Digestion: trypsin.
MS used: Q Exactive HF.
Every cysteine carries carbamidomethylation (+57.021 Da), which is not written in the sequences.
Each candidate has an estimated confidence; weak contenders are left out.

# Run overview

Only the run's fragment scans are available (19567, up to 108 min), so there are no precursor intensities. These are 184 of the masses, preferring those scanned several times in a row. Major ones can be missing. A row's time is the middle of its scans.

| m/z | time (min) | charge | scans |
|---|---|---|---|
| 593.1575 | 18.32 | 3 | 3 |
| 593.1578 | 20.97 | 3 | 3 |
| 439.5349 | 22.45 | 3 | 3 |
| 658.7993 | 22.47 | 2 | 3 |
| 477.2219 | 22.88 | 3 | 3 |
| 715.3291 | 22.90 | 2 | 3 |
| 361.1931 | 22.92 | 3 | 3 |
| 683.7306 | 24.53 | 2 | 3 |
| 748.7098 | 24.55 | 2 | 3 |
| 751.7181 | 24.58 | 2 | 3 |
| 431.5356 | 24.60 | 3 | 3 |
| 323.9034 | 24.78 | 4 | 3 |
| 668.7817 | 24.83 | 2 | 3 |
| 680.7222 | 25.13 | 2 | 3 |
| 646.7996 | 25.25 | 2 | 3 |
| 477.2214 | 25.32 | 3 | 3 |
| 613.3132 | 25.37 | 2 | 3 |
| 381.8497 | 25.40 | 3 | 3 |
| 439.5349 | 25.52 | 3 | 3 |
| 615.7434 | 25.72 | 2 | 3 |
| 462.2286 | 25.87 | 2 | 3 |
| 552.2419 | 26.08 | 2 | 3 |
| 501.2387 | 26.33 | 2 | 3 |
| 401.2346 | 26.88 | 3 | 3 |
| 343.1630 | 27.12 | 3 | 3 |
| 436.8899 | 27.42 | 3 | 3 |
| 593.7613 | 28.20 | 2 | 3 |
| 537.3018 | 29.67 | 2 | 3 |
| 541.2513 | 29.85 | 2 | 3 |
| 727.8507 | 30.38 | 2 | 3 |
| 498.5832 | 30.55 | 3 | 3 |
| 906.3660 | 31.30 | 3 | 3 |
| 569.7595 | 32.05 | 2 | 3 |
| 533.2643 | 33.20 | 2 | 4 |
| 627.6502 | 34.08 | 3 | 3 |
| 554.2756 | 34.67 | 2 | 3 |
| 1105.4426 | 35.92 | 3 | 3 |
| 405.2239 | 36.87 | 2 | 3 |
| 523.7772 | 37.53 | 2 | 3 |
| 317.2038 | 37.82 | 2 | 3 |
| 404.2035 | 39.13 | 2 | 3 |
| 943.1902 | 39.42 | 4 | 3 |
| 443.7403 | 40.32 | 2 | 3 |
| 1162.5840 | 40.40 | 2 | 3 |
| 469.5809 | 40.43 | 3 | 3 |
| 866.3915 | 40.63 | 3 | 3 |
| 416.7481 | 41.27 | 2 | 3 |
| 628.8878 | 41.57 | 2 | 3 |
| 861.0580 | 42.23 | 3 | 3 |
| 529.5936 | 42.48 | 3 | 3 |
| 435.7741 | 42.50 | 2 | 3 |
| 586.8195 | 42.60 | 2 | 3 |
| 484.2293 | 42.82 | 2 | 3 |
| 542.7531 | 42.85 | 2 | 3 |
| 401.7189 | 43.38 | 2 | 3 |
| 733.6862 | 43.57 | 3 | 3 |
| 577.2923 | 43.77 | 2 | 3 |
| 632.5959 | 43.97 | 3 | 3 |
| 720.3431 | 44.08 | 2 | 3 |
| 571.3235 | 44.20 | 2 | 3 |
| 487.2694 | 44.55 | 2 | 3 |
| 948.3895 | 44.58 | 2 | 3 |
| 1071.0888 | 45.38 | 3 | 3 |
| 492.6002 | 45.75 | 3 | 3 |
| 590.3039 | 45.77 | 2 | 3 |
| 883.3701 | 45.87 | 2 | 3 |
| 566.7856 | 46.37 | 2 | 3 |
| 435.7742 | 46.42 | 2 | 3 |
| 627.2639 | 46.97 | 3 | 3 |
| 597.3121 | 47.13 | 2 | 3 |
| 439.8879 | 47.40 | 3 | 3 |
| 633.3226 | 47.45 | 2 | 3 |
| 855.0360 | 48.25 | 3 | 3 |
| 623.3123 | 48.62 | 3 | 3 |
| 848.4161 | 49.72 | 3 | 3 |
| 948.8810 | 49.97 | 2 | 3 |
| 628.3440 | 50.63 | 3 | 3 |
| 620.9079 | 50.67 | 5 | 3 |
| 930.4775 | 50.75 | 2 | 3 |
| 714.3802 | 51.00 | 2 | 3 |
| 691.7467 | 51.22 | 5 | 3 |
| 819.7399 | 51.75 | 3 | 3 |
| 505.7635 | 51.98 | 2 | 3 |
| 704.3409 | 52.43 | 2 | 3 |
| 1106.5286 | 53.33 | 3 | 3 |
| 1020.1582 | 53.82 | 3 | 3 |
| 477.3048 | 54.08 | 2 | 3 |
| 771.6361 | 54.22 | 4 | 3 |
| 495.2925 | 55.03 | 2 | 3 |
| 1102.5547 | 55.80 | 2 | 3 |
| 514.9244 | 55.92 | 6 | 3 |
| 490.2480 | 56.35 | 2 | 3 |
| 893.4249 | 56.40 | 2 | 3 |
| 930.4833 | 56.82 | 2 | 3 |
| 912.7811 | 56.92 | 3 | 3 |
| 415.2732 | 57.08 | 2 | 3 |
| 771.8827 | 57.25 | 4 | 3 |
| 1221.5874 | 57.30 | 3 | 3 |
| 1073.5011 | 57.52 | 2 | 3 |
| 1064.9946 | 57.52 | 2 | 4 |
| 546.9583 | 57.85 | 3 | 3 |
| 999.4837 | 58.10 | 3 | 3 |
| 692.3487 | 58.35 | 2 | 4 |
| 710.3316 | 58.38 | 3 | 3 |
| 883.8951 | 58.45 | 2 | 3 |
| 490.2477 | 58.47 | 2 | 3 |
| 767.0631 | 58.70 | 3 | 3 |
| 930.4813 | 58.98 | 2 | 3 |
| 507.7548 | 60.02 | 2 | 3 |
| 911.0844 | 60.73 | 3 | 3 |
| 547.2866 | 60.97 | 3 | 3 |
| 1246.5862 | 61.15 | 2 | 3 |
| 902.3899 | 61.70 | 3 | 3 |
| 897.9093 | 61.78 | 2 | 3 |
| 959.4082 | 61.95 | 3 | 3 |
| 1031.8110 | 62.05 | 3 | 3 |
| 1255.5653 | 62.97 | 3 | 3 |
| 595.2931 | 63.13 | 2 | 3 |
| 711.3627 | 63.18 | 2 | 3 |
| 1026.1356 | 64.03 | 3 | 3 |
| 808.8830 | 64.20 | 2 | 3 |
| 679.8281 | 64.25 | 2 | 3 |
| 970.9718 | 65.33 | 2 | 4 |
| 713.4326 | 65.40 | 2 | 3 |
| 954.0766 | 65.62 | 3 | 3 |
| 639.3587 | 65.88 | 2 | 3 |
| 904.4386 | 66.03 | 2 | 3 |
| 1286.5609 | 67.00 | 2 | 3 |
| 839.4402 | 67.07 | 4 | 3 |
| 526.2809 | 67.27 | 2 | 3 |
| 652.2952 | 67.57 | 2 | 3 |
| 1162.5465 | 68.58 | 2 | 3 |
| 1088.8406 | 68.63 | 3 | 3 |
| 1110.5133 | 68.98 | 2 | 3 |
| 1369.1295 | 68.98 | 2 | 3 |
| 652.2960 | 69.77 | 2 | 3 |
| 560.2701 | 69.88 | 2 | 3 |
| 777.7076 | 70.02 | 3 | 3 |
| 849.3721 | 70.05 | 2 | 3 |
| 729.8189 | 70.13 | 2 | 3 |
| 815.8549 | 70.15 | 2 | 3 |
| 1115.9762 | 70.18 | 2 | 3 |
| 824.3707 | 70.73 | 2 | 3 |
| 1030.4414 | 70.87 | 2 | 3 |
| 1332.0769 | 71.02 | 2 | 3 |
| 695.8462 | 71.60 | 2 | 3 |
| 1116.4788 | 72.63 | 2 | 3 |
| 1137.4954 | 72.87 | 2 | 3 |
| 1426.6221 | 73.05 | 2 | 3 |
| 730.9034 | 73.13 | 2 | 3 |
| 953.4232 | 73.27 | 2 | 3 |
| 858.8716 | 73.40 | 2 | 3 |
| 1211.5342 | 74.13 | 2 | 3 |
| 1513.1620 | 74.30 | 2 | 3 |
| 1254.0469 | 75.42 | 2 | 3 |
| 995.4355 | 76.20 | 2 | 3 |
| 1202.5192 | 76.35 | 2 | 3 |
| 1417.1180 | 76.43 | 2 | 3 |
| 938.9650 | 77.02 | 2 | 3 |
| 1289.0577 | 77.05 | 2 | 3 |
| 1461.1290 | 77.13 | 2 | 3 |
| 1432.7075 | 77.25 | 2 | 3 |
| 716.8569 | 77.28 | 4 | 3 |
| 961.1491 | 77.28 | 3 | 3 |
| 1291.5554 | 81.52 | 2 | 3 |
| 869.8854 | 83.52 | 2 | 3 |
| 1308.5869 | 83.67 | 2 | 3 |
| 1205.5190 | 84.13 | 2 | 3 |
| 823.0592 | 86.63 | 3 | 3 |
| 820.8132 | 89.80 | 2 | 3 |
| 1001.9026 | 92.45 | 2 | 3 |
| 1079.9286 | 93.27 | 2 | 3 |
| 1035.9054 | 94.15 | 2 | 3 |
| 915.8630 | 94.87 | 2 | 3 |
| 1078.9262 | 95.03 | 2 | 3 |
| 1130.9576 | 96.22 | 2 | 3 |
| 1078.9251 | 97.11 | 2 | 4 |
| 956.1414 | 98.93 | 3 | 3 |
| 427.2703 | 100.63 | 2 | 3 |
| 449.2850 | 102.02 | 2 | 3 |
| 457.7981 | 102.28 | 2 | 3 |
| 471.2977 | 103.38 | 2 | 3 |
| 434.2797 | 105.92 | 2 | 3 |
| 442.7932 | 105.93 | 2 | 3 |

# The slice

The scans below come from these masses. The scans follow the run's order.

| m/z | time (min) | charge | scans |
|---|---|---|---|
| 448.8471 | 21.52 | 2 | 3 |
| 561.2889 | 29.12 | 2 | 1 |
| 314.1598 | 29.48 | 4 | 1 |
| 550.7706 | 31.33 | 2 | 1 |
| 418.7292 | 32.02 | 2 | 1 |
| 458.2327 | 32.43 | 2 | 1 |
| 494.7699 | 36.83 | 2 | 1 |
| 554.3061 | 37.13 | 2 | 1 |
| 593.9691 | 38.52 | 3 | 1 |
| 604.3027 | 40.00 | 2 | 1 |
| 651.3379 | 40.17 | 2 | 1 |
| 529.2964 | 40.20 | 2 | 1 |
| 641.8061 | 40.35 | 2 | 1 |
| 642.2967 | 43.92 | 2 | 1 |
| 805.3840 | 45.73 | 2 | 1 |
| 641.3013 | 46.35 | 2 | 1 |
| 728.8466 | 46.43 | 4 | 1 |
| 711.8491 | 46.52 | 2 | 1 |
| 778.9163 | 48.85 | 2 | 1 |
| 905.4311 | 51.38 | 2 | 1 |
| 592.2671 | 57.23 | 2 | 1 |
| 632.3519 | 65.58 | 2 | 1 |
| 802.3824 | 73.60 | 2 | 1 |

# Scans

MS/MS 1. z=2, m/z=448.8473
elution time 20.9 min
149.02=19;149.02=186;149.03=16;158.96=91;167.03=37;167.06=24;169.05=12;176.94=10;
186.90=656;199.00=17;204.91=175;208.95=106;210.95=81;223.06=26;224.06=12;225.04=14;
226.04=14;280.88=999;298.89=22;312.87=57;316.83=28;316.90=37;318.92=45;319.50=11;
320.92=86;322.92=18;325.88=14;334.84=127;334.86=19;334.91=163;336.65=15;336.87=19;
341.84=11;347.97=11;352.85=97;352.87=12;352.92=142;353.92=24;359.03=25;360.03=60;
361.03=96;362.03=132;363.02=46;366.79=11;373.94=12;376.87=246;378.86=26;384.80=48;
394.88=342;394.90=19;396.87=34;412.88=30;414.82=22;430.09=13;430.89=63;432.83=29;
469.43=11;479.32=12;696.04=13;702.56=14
Best candidate: not identified

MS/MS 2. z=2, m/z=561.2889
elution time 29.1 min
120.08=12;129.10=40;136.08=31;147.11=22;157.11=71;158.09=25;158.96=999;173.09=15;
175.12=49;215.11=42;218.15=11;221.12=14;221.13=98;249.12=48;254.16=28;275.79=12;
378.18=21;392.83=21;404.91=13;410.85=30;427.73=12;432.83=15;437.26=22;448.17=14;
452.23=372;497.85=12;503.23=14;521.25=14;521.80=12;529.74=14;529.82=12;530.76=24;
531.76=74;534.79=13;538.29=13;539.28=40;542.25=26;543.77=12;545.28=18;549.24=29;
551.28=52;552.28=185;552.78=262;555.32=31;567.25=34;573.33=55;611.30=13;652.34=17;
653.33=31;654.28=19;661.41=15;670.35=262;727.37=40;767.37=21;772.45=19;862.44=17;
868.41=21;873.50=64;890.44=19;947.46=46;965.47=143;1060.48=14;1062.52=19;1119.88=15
Best candidate: RPTISN[Deamidated]GYGR
Conf.: 99%
Interpreted peaks: 175.12 y1; 452.23 y4; 567.25 y5; 654.28 y6; 767.37 y7; 868.41 y8; 965.47 y9; 254.16 b2; 555.32 b5; 670.35 b6; 727.37 b7; 890.44 b8; 947.46 b9; 157.11 y1-18; 158.09 y1-17; 215.11 y2-17; 378.18 y3-17; 652.34 b6-18; 653.33 b6-17; 862.44 a8; 552.28 precursor-18^2+; 552.78 precursor-17^2+; 136.08 Y immonium

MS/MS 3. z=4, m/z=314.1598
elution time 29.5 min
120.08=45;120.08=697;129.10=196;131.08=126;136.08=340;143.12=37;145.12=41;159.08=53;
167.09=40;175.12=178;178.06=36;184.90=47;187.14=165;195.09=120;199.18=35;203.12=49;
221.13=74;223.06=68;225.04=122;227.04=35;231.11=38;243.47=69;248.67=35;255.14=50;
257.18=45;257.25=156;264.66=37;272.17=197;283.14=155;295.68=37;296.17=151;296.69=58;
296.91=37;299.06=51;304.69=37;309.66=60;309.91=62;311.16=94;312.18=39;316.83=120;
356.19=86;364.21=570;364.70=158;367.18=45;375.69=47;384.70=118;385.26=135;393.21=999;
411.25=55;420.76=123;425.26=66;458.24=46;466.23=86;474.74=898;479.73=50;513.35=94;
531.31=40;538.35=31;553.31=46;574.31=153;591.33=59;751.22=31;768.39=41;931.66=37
Best candidate: GTFYGHYRPR
Conf.: 99%
Interpreted peaks: 175.12 y1; 272.17 y2; 591.33 y4; 296.17 y4^2+; 364.70 y5^2+; 243.47 y5^3+; 393.21 y6^2+; 474.74 y7^2+; 316.83 y7^3+; 159.08 b2; 255.14 y2-17; 411.25 y3-17; 574.31 y4-17; 356.19 y5-17^2+; 768.39 y6-17; 384.70 y6-17^2+; 466.23 y7-17^2+; 131.08 a2; 309.66 precursor-18^4+; 167.09 internal GH-28; 195.09 internal GH; 120.08 F immonium; 136.08 Y immonium; 309.91 precursor-18^4+ iso1

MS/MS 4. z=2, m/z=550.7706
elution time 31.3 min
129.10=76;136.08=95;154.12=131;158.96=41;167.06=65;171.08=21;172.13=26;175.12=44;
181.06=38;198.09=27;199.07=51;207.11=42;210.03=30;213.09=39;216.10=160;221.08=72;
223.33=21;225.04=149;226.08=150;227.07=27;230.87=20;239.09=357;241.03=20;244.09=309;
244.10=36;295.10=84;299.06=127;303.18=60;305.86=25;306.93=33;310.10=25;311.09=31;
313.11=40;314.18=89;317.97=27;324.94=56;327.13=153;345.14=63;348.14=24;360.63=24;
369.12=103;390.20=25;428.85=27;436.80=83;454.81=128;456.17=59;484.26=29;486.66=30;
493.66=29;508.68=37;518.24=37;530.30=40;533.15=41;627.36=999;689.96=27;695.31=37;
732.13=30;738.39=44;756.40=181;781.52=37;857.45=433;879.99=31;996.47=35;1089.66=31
Best candidate: NETEPGGLGAR
Conf.: 99%
Interpreted peaks: 175.12 y1; 303.18 y3; 530.30 y6; 627.36 y7; 314.18 y7^2+; 756.40 y8; 857.45 y9; 244.09 b2; 345.14 b3; 738.39 y8-18; 226.08 b2-18; 227.07 b2-17; 327.13 b3-18; 456.17 b4-18; 216.10 a2

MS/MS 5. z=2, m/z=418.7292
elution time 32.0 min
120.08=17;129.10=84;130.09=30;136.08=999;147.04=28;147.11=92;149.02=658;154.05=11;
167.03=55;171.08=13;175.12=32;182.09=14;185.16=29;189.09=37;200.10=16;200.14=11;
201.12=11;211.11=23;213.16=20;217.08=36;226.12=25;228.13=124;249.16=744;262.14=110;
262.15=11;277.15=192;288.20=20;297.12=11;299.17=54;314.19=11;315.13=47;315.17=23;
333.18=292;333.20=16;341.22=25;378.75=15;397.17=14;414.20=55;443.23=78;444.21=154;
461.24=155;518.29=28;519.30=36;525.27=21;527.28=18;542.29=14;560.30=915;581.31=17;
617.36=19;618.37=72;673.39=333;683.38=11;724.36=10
Best candidate: YLVQADK
Conf.: 99%
Interpreted peaks: 147.11 y1; 262.14 y2; 333.18 y3; 461.24 y4; 560.30 y5; 673.39 y6; 277.15 b2; 129.10 y1-18; 130.09 y1-17; 315.17 y3-18; 443.23 y4-18; 444.21 y4-17; 542.29 y5-18; 249.16 a2; 185.16 internal LV-28; 200.10 internal QA; 200.14 internal VQ-28; 213.16 internal LV; 228.13 internal VQ; 299.17 internal VQA; 315.13 internal QAD; 341.22 internal LVQ; 414.20 internal VQAD; 136.08 Y immonium

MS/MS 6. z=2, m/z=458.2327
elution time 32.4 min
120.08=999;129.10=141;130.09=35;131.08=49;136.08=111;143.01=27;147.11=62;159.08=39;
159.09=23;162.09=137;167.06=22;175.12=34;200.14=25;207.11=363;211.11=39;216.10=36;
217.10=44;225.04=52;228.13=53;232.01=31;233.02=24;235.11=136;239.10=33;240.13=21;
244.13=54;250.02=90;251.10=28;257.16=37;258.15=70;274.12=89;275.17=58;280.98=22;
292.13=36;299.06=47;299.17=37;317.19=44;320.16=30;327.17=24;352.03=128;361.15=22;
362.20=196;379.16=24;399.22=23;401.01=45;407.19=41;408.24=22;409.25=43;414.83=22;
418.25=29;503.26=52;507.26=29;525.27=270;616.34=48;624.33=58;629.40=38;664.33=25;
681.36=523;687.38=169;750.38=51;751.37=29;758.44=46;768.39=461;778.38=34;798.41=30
Best candidate: FSGSLNYK
Conf.: 85%
Alternatives: other (prob. 15%)
Interpreted peaks: 147.11 y1; 624.33 y5; 681.36 y6; 768.39 y7; 235.11 b2; 292.13 b3; 379.16 b4; 129.10 y1-18; 130.09 y1-17; 407.19 y3-17; 664.33 y6-17; 750.38 y7-18; 751.37 y7-17; 217.10 b2-18; 274.12 b3-18; 361.15 b4-18; 207.11 a2; 200.14 internal LN-28; 228.13 internal LN; 240.13 internal GSL-18; 258.15 internal GSL; 120.08 F immonium; 136.08 Y immonium

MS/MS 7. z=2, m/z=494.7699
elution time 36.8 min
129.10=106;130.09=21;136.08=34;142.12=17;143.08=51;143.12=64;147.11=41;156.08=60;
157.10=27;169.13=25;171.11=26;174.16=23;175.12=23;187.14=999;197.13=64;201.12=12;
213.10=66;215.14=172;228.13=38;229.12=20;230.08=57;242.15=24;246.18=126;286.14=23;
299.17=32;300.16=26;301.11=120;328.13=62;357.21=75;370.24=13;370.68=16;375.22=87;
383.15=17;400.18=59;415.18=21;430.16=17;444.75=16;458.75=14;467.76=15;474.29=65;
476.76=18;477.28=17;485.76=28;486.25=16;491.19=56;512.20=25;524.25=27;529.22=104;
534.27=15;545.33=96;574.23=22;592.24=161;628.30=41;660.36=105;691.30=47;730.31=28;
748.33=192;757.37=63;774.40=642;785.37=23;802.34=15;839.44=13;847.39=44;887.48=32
Best candidate: TLNN[Deamidated]AVEVK
Conf.: 98%
Interpreted peaks: 147.11 y1; 246.18 y2; 375.22 y3; 474.29 y4; 545.33 y5; 660.36 y6; 774.40 y7; 887.48 y8; 215.14 b2; 129.10 y1-18; 130.09 y1-17; 357.21 y3-18; 757.37 y7-17; 197.13 b2-18; 187.14 a2; 485.76 precursor-18^2+; 486.25 precursor-17^2+; 143.12 internal AV-28; 171.11 internal AV; 201.12 internal VE-28; 228.13 internal LN; 229.12 internal VE; 230.08 internal NN[Deamidated]; 286.14 internal N[Deamidated]AV; 300.16 internal AVE; 301.11 internal NN[Deamidated]A; 400.18 internal NN[Deamidated]AV; 415.18 internal N[Deamidated]AVE

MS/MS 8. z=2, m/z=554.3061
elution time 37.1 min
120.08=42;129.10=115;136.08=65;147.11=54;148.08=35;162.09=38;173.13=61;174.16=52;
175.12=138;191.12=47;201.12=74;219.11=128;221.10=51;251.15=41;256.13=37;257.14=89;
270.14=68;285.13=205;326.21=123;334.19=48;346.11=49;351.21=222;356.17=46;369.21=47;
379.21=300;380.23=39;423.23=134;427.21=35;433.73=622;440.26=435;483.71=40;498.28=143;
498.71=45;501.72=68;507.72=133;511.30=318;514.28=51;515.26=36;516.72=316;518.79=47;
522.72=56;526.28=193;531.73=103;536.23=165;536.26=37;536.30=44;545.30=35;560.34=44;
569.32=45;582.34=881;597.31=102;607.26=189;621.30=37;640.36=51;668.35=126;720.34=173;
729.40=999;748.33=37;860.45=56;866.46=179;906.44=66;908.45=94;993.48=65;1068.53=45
Best candidate: AGIHFAAPPAR
Conf.: 99%
Interpreted peaks: 175.12 y1; 440.26 y4; 511.30 y5; 582.34 y6; 729.40 y7; 866.46 y8; 433.73 y8^2+; 518.79 y10^2+; 379.21 b4; 526.28 b5; 597.31 b6; 668.35 b7; 423.23 y4-17; 351.21 a4; 498.28 a5; 569.32 a6; 640.36 a7; 545.30 precursor-18^2+; 191.12 internal FA-28; 219.11 internal FA; 251.15 internal IH; 257.14 internal HF-28; 285.13 internal HF; 356.17 internal HFA; 427.21 internal HFAA; 120.08 F immonium

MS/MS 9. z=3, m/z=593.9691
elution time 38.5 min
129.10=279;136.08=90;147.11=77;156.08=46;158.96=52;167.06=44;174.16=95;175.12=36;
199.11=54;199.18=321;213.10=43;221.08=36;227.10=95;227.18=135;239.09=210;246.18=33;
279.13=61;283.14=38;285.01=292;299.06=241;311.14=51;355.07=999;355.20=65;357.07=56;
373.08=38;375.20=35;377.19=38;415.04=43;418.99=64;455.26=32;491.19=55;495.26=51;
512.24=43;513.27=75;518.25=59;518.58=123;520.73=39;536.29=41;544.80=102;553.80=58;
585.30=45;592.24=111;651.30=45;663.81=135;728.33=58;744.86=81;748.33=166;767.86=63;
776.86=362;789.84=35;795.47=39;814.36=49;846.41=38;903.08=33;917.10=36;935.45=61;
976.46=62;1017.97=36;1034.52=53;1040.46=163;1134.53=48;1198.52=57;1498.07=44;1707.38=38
Best candidate: LLPEKGTPEYEEM[Oxidation]VK selected as M+1
Conf.: 99%
Interpreted peaks: 147.11 y1; 246.18 y2; 651.30 y5; 814.36 y6; 1040.46 y8; 520.73 y8^2+; 1198.52 y10; 663.81 y11^2+; 728.33 y12^2+; 776.86 y13^2+; 518.25 y13^3+; 227.18 b2; 129.10 y1-18; 375.20 y3-18; 976.46 y8-64; 1134.53 y10-64; 744.86 y13-64^2+; 767.86 y13-18^2+; 199.18 a2; 355.20 internal PEK; 513.27 internal PEKGT; 136.08 Y immonium; 518.58 y13^3+ iso1

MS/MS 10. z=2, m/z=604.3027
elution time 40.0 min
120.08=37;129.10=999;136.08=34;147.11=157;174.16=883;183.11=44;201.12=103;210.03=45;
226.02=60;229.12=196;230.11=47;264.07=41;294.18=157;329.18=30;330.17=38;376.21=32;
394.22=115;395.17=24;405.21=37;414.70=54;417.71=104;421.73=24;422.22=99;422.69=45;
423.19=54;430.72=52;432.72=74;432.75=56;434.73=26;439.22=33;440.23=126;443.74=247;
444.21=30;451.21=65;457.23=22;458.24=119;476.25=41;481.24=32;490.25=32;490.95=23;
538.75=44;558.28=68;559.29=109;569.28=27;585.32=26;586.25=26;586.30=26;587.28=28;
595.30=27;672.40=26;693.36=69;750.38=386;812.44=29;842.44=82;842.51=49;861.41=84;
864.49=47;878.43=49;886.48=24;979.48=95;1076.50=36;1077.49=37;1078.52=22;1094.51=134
Best candidate: IDTQGGNVEFK
Conf.: 99%
Interpreted peaks: 147.11 y1; 294.18 y2; 693.36 y6; 750.38 y7; 878.43 y8; 979.48 y9; 490.25 y9^2+; 1094.51 y10; 229.12 b2; 330.17 b3; 129.10 y1-18; 405.21 y3-18; 861.41 y8-17; 430.72 y8-18^2+; 481.24 y9-18^2+; 1076.50 y10-18; 1077.49 y10-17; 538.75 y10-18^2+; 201.12 a2; 595.30 precursor-18^2+; 120.08 F immonium

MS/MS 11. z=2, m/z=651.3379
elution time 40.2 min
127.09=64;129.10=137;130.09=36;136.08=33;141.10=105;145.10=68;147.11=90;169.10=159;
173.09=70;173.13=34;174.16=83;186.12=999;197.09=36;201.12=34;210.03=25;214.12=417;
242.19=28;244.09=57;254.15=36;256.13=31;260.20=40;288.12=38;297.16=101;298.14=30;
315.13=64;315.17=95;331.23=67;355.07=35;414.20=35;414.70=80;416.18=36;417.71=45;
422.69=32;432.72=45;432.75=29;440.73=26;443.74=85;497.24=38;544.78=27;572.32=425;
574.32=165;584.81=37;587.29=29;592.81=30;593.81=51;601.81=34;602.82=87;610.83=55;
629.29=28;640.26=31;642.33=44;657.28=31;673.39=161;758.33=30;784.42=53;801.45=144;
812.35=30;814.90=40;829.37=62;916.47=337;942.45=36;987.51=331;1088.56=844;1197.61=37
Best candidate: NVTADQVNEAIK
Conf.: 99%
Interpreted peaks: 147.11 y1; 260.20 y2; 331.23 y3; 574.32 y5; 673.39 y6; 801.45 y7; 916.47 y8; 987.51 y9; 1088.56 y10; 544.78 y10^2+; 214.12 b2; 315.17 b3; 629.29 b6; 129.10 y1-18; 130.09 y1-17; 242.19 y2-18; 784.42 y7-17; 197.09 b2-17; 297.16 b3-18; 298.14 b3-17; 186.12 a2; 642.33 precursor-18^2+; 145.10 internal TA-28; 173.09 internal TA; 173.13 internal VT-28; 201.12 internal VT; 244.09 internal DQ; 288.12 internal TAD; 315.13 internal ADQ; 414.20 internal ADQV; 416.18 internal TADQ

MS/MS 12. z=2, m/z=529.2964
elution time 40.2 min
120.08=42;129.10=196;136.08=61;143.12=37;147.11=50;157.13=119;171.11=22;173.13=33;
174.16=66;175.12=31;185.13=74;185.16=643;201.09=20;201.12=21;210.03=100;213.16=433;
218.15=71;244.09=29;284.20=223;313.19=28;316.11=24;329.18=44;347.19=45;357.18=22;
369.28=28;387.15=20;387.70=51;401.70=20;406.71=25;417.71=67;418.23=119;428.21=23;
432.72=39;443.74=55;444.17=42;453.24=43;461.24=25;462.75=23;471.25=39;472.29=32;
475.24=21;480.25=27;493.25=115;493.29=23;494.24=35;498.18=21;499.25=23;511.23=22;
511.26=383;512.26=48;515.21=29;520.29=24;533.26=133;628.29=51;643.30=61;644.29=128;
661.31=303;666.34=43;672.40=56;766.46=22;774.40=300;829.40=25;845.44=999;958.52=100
Best candidate: VLAIQDAEAK
Conf.: 99%
Interpreted peaks: 147.11 y1; 218.15 y2; 347.19 y3; 418.23 y4; 533.26 y5; 661.31 y6; 774.40 y7; 387.70 y7^2+; 845.44 y8; 958.52 y9; 213.16 b2; 284.20 b3; 129.10 y1-18; 201.12 y2-17; 329.18 y3-18; 643.30 y6-18; 644.29 y6-17; 471.25 y9-17^2+; 185.16 a2; 520.29 precursor-18^2+; 157.13 internal LA-28; 185.13 internal LA; 201.09 internal AE; 244.09 internal QD; 313.19 internal AIQ; 316.11 internal DAE; 357.18 internal IQD; 387.15 internal DAEA; 428.21 internal AIQD; 444.17 internal QDAE

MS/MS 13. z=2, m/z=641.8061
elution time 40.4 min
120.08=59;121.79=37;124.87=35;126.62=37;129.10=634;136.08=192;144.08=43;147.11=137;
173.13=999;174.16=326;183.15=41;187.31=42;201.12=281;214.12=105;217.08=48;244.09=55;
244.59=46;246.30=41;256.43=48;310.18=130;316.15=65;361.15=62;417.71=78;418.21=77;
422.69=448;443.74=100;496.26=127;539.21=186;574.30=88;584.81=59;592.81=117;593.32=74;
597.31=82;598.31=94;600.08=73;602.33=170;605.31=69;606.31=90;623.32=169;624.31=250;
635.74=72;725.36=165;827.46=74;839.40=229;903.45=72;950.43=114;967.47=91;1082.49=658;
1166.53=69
Best candidate: TVDQNGATWYK
Conf.: 99%
Interpreted peaks: 147.11 y1; 310.18 y2; 496.26 y3; 597.31 y4; 725.36 y6; 839.40 y7; 967.47 y8; 1082.49 y9; 201.12 b2; 316.15 b3; 129.10 y1-18; 950.43 y8-17; 173.13 a2; 244.09 internal DQ; 136.08 Y immonium

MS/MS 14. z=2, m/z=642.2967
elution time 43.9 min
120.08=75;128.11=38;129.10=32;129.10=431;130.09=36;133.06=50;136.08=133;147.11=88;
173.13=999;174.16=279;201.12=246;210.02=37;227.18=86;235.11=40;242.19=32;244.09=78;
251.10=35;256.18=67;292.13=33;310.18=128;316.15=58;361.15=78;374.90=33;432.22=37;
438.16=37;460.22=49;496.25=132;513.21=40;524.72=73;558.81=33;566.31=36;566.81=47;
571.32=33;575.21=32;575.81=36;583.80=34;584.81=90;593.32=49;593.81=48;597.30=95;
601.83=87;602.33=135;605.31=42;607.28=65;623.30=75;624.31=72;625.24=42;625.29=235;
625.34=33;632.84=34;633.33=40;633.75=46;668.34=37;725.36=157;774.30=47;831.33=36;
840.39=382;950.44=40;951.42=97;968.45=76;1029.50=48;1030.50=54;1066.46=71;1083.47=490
Relative to scan 13, this peptide measures about 0.98 Da heavier. The peaks in common include scan 13's b2, b3, y1, y2, y3, y4 and y6. Shifted by that mass: scan 13's y7 to 840.39, y8 to 968.45, y9 to 1083.47.
Best candidate: TVDQN[Deamidated]GATWYK
Conf.: 99%
Interpreted peaks: 147.11 y1; 310.18 y2; 496.25 y3; 597.30 y4; 668.34 y5; 725.36 y6; 840.39 y7; 968.45 y8; 1083.47 y9; 201.12 b2; 316.15 b3; 129.10 y1-18; 130.09 y1-17; 950.44 y8-18; 951.42 y8-17; 173.13 a2; 244.09 internal DQ; 136.08 Y immonium

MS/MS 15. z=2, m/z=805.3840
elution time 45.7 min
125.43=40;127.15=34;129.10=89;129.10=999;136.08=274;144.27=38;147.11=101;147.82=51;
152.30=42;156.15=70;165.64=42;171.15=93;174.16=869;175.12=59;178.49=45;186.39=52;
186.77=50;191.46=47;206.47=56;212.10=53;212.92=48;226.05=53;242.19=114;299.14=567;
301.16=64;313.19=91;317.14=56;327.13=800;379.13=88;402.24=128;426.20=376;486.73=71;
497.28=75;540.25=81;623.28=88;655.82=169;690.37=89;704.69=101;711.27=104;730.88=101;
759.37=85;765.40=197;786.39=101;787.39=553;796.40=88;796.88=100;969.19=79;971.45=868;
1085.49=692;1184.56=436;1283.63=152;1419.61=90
Best candidate: YYVVNPDNNENLR
Conf.: 99%
Interpreted peaks: 175.12 y1; 402.24 y3; 759.37 y6; 971.45 y8; 1085.49 y9; 1184.56 y10; 1283.63 y11; 327.13 b2; 426.20 b3; 299.14 a2; 212.10 internal NP; 313.19 internal VVN; 136.08 Y immonium

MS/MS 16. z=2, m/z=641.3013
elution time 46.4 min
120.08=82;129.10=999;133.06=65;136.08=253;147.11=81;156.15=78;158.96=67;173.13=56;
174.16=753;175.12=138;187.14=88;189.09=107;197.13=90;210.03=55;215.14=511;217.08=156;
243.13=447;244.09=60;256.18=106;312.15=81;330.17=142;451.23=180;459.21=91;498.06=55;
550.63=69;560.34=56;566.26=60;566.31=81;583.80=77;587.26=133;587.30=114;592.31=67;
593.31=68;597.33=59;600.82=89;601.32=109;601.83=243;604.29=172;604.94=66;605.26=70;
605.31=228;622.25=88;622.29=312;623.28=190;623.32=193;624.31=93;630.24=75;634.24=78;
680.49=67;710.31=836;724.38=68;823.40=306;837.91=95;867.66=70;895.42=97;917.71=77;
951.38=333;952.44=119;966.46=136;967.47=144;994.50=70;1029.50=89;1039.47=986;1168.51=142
Best candidate: LESEISGDFER
Conf.: 90%
Alternatives: LESELSGDFER (prob. 10%)
Interpreted peaks for the first candidate: 175.12 y1; 451.23 y3; 566.26 y4; 623.28 y5; 710.31 y6; 823.40 y7; 952.44 y8; 1039.47 y9; 1168.51 y10; 243.13 b2; 330.17 b3; 459.21 b4; 605.26 y5-18; 312.15 b3-18; 215.14 a2; 120.08 F immonium

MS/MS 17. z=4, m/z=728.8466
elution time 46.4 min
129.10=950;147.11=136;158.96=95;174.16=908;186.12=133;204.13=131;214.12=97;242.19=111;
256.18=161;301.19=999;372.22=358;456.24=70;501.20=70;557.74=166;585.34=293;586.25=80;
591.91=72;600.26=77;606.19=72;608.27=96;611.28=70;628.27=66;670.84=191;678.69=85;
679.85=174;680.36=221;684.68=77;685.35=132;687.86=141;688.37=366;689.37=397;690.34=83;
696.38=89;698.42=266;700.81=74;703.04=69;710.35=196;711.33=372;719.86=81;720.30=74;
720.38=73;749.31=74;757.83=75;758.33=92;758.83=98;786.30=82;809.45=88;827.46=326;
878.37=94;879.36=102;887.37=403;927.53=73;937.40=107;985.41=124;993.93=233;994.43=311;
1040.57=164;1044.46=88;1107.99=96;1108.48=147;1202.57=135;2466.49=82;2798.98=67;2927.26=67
Best candidate: N[Deamidated]HKEEM[Oxidation]SQLTGQNSGDVNVEINVAPGK
Conf.: 90%
Alternatives: NHKEEM[Oxidation]SQ[Deamidated]LTGQNSGDVNVEINVAPGK (prob. 5%)
Interpreted peaks for the first candidate: 147.11 y1; 204.13 y2; 301.19 y3; 372.22 y4; 585.34 y6; 698.42 y7; 827.46 y8; 1040.57 y10; 786.30 b6; 501.20 b8^2+; 557.74 b9^2+; 608.27 b10^2+; 700.81 b12^2+; 757.83 b13^2+; 887.37 b16^2+; 591.91 b16^3+; 993.93 b18^2+; 1107.99 b20^2+; 129.10 y1-18; 186.12 y2-18; 809.45 y8-18; 937.40 b8-64; 749.31 b13-17^2+; 878.37 b16-18^2+; 985.41 b18-17^2+; 456.24 internal NVEI; 758.33 b13^2+ iso1; 758.83 b13^2+ iso2; 994.43 b18^2+ iso1; 1108.48 b20^2+ iso1

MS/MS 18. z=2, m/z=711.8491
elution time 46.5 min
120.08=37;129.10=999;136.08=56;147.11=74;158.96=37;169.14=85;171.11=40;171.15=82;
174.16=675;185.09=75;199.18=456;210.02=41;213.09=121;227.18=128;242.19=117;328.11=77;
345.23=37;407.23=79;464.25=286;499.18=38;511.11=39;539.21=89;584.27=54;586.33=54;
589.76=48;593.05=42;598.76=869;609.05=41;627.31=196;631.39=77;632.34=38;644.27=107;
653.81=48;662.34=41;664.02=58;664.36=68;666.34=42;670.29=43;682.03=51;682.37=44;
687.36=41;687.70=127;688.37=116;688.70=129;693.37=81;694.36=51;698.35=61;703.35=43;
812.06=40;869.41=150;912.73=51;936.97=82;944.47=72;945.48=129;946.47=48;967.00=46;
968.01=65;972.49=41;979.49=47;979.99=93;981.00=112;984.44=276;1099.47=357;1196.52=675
Best candidate: IIPDDGNAYGPYK
Conf.: 99%
Interpreted peaks: 147.11 y1; 407.23 y3; 464.25 y4; 627.31 y5; 698.35 y6; 869.41 y8; 984.44 y9; 1099.47 y10; 1196.52 y11; 598.76 y11^2+; 227.18 b2; 129.10 y1-18; 589.76 y11-18^2+; 199.18 a2; 185.09 internal PD-28; 213.09 internal PD; 328.11 internal PDD; 499.18 internal PDDGN; 136.08 Y immonium

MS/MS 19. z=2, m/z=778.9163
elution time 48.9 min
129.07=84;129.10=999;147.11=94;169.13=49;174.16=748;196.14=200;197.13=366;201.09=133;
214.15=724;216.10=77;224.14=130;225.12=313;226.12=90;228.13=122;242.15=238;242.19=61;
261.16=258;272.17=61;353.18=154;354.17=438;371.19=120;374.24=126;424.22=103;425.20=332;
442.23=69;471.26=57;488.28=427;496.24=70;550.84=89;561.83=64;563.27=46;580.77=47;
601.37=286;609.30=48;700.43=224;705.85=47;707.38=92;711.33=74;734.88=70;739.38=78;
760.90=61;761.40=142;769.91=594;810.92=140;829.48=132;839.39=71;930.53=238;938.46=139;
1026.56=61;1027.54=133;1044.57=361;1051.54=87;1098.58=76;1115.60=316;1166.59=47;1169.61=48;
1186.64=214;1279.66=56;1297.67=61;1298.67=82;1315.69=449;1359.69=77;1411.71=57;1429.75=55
Best candidate: QIEAANTEVINLNK
Conf.: 99%
Interpreted peaks: 147.11 y1; 261.16 y2; 374.24 y3; 488.28 y4; 601.37 y5; 700.43 y6; 829.48 y7; 930.53 y8; 1044.57 y9; 1115.60 y10; 1186.64 y11; 1315.69 y12; 242.15 b2; 371.19 b3; 442.23 b4; 129.10 y1-18; 471.26 y4-17; 1026.56 y9-18; 1027.54 y9-17; 1098.58 y10-17; 1169.61 y11-17; 1297.67 y12-18; 224.14 b2-18; 225.12 b2-17; 353.18 b3-18; 354.17 b3-17; 424.22 b4-18; 425.20 b4-17; 496.24 b5-17; 609.30 b6-18; 711.33 b7-17; 839.39 b8-18; 938.46 b9-18; 1051.54 b10-18; 1279.66 b12-17; 214.15 a2; 769.91 precursor-18^2+; 201.09 internal EA; 216.10 internal NT; 228.13 internal IN; 1298.67 y12-18 iso1

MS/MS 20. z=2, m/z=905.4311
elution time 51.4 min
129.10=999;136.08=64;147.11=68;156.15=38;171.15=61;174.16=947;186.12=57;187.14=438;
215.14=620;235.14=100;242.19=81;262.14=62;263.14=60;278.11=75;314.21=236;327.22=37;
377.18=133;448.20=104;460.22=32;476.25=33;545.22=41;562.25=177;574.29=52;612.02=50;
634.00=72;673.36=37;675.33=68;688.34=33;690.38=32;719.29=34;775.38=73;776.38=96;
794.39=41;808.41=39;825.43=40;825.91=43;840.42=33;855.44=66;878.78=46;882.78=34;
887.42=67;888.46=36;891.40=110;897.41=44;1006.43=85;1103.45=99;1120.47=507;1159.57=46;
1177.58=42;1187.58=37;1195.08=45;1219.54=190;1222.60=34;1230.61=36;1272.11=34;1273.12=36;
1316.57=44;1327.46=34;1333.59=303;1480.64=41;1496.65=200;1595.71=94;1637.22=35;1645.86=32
Best candidate: TIVYNVNDDTLNADDK
Conf.: 99%
Interpreted peaks: 147.11 y1; 262.14 y2; 448.20 y4; 562.25 y5; 675.33 y6; 776.38 y7; 891.40 y8; 1006.43 y9; 1120.47 y10; 1219.54 y11; 1333.59 y12; 1496.65 y13; 1595.71 y14; 215.14 b2; 314.21 b3; 690.38 b6; 129.10 y1-18; 545.22 y5-17; 1103.45 y10-17; 1316.57 y12-17; 574.29 b5-17; 673.36 b6-17; 1230.61 b11-18; 187.14 a2; 235.14 internal VY-28; 263.14 internal VY; 278.11 internal YN; 377.18 internal VYN; 476.25 internal VYNV; 136.08 Y immonium

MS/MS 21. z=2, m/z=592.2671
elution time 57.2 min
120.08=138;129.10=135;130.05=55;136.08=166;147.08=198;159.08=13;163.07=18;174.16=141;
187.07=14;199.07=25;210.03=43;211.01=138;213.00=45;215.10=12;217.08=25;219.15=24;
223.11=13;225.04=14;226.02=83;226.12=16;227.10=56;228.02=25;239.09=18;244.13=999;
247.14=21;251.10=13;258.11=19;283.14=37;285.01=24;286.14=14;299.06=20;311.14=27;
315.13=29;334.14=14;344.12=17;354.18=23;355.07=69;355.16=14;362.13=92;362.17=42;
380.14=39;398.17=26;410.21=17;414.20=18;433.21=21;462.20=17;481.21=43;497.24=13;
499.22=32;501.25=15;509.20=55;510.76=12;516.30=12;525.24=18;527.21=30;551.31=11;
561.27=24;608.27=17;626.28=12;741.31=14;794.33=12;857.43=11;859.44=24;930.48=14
Best candidate: ESYFVDAQPQ
Conf.: 99%
Interpreted peaks: 147.08 y1; 244.13 y2; 217.08 b2; 380.14 b3; 527.21 b4; 626.28 b5; 741.31 b6; 130.05 y1-17; 226.12 y2-18; 227.10 y2-17; 354.18 y3-18; 355.16 y3-17; 199.07 b2-18; 362.13 b3-18; 509.20 b4-18; 608.27 b5-18; 794.33 b7-18; 499.22 a4; 159.08 internal DA-28; 187.07 internal DA; 215.10 internal VD; 219.15 internal FV-28; 223.11 internal SY-28; 247.14 internal FV; 251.10 internal SY; 283.14 internal YF-28; 286.14 internal VDA; 311.14 internal YF; 315.13 internal DAQ; 362.17 internal FVD; 398.17 internal SYF; 410.21 internal YFV; 414.20 internal VDAQ; 433.21 internal FVDA; 497.24 internal SYFV; 525.24 internal YFVD; 120.08 F immonium; 136.08 Y immonium

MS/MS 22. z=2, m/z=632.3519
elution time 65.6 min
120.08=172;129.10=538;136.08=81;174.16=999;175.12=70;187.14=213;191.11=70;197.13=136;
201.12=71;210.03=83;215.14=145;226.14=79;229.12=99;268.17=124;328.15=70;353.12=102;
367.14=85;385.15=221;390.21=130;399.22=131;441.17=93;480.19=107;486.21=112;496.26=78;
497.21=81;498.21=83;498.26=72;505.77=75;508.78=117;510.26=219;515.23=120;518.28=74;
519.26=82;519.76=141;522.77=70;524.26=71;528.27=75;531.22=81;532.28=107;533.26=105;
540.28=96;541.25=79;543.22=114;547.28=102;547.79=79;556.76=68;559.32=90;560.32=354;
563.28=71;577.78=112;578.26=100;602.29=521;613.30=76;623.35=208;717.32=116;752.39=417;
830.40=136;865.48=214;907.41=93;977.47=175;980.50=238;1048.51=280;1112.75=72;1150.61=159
Best candidate: LGLDIEIATYR
Conf.: 98%
Interpreted peaks: 175.12 y1; 510.26 y4; 623.35 y5; 752.39 y6; 865.48 y7; 980.50 y8; 1150.61 y10; 399.22 b4; 136.08 Y immonium

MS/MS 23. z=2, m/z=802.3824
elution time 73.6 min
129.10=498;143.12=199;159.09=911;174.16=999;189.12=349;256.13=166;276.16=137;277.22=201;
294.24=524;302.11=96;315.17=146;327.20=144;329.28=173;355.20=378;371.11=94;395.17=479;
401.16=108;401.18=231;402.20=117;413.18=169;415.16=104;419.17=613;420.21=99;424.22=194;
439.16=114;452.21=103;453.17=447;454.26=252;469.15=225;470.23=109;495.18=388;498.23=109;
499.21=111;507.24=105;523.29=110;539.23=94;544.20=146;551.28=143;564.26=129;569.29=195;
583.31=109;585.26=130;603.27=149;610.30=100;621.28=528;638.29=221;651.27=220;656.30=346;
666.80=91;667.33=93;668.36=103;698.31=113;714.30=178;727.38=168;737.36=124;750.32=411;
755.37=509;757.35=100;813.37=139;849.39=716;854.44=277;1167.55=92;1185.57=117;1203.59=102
Best candidate: VDWPSAVVEGGSSGSGL
Conf.: 99%
Interpreted peaks: 189.12 y2; 276.16 y3; 420.21 y5; 507.24 y6; 564.26 y7; 621.28 y8; 750.32 y9; 849.39 y10; 1203.59 y14; 401.18 b3; 498.23 b4; 585.26 b5; 656.30 b6; 755.37 b7; 854.44 b8; 315.17 y4-18; 402.20 y5-18; 603.27 y8-18; 1185.57 y14-18; 638.29 b6-18; 737.36 b7-18; 727.38 a7; 256.13 internal PSA; 355.20 internal PSAV; 454.26 internal PSAVV; 583.31 internal PSAVVE; 159.09 W immonium

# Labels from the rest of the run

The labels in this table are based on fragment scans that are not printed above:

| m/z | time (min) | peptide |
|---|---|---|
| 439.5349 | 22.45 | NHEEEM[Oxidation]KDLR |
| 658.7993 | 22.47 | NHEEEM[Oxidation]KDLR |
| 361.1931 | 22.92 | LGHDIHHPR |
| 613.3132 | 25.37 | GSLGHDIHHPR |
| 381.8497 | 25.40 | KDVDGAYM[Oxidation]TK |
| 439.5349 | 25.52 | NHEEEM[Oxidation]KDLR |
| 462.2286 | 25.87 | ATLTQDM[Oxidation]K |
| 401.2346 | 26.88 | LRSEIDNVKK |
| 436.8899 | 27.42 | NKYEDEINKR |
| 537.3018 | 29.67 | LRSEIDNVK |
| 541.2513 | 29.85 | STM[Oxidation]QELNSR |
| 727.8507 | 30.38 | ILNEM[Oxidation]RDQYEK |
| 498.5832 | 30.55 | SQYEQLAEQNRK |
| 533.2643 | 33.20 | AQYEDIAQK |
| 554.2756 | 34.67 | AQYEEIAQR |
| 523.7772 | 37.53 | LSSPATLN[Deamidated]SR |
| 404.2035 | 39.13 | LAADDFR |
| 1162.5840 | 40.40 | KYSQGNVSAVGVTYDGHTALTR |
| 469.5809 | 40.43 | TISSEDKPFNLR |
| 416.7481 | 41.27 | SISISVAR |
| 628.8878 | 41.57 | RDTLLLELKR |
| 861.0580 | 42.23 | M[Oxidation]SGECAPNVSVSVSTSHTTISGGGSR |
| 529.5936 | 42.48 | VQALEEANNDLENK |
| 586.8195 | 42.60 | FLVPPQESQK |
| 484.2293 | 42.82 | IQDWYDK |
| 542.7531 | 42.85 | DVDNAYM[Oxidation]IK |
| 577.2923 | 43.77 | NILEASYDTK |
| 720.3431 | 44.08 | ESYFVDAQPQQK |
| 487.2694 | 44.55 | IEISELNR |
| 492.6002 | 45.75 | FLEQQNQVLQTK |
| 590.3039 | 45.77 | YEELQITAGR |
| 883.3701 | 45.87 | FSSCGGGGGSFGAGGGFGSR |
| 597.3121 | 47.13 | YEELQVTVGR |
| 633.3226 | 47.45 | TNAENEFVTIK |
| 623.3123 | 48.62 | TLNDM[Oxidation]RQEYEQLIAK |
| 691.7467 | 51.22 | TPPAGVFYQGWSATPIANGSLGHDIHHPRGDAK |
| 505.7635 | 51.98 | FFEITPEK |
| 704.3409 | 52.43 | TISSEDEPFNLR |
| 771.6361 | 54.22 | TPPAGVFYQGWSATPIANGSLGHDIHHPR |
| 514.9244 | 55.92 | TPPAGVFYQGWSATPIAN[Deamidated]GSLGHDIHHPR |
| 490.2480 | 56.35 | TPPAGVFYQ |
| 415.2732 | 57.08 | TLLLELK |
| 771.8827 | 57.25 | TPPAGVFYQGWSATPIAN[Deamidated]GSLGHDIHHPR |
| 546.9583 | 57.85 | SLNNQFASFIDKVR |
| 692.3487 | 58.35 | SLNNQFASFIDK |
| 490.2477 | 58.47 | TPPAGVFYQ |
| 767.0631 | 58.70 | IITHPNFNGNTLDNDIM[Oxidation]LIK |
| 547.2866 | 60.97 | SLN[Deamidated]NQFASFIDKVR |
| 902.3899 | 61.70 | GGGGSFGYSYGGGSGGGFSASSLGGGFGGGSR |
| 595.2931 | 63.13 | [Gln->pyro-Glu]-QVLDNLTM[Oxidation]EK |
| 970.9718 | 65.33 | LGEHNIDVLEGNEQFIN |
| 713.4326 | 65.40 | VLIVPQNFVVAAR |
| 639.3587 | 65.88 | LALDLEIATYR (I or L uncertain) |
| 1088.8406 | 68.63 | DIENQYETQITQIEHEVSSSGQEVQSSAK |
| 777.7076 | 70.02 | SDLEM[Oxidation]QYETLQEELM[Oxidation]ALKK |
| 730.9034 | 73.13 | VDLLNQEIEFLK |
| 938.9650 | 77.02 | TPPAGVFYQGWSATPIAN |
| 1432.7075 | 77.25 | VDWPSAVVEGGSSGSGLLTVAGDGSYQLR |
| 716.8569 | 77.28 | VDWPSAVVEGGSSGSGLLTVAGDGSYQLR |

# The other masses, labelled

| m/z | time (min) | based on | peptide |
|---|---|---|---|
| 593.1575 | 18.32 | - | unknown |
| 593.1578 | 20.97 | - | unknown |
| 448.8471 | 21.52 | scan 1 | unknown |
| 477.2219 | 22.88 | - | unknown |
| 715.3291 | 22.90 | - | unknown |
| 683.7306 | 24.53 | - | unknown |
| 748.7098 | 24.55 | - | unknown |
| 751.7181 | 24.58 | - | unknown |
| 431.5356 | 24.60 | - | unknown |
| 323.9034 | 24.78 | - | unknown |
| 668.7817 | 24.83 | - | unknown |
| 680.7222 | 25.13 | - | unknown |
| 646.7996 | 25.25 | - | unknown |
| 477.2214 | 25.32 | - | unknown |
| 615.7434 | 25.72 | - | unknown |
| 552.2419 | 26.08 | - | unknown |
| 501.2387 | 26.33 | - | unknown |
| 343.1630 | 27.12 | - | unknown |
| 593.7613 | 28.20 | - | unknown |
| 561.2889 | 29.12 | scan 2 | RPTISN[Deamidated]GYGR |
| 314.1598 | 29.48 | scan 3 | GTFYGHYRPR |
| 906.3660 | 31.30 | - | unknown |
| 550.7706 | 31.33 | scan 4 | NETEPGGLGAR |
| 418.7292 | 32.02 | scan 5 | YLVQADK |
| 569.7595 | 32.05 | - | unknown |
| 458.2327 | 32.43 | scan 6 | FSGSLNYK |
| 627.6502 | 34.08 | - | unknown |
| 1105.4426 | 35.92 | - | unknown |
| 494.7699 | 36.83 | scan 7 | TLNN[Deamidated]AVEVK |
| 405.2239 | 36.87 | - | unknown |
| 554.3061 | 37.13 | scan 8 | AGIHFAAPPAR |
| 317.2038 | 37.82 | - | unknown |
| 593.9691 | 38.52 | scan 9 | LLPEKGTPEYEEM[Oxidation]VK selected as M+1 |
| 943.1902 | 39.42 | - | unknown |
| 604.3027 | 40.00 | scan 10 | IDTQGGNVEFK |
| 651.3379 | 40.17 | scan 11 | NVTADQVNEAIK |
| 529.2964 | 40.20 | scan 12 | VLAIQDAEAK |
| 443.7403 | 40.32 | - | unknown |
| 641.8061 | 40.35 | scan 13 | TVDQNGATWYK |
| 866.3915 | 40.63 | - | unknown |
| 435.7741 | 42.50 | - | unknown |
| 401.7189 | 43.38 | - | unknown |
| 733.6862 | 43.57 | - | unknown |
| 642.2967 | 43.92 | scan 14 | TVDQN[Deamidated]GATWYK |
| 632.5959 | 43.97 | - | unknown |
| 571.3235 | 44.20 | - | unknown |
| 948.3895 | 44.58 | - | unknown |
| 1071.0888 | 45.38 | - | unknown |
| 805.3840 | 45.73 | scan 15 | YYVVNPDNNENLR |
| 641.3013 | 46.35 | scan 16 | LESEISGDFER |
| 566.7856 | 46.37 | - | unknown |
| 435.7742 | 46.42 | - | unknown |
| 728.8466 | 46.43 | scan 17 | N[Deamidated]HKEEM[Oxidation]SQLTGQNSGDVNVEINVAPGK (site uncertain) |
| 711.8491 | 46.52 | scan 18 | IIPDDGNAYGPYK |
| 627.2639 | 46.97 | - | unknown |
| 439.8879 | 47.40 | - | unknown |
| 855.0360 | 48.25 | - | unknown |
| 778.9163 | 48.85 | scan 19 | QIEAANTEVINLNK |
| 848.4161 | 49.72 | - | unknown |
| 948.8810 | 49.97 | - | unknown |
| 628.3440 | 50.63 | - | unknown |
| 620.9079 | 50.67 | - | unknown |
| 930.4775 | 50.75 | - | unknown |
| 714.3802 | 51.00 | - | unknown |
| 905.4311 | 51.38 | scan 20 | TIVYNVNDDTLNADDK |
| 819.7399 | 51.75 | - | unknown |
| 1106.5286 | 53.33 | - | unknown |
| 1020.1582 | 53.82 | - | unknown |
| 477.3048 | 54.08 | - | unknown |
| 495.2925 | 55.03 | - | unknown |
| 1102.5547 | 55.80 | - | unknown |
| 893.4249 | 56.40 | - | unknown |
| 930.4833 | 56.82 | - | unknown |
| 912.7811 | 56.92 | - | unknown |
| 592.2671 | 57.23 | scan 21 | ESYFVDAQPQ |
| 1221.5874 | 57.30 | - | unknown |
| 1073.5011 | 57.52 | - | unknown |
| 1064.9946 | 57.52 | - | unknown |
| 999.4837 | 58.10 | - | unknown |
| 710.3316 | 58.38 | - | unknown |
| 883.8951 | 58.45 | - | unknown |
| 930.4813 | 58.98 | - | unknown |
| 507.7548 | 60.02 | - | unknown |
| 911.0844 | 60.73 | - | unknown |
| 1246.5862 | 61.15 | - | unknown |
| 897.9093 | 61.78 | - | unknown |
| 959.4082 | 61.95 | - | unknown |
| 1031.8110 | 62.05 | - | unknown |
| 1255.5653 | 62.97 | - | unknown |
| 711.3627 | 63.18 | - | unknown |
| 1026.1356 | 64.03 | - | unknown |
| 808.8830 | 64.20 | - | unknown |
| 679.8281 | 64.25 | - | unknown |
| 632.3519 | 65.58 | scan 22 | LGLDIEIATYR |
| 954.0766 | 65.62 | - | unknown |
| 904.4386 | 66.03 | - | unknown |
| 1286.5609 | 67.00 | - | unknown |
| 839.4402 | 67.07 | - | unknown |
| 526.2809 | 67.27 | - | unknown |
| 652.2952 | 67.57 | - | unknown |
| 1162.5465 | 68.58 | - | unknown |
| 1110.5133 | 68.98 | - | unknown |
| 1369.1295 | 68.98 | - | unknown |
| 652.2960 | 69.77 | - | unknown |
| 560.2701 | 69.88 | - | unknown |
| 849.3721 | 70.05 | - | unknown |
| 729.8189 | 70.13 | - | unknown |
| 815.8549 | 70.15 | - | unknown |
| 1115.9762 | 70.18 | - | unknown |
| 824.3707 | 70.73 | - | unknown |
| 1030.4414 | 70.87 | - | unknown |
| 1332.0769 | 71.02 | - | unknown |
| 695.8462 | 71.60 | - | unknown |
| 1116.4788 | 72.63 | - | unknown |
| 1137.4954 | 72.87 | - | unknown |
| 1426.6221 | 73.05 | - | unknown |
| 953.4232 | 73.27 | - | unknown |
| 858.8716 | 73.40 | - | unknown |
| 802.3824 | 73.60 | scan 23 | VDWPSAVVEGGSSGSGL |
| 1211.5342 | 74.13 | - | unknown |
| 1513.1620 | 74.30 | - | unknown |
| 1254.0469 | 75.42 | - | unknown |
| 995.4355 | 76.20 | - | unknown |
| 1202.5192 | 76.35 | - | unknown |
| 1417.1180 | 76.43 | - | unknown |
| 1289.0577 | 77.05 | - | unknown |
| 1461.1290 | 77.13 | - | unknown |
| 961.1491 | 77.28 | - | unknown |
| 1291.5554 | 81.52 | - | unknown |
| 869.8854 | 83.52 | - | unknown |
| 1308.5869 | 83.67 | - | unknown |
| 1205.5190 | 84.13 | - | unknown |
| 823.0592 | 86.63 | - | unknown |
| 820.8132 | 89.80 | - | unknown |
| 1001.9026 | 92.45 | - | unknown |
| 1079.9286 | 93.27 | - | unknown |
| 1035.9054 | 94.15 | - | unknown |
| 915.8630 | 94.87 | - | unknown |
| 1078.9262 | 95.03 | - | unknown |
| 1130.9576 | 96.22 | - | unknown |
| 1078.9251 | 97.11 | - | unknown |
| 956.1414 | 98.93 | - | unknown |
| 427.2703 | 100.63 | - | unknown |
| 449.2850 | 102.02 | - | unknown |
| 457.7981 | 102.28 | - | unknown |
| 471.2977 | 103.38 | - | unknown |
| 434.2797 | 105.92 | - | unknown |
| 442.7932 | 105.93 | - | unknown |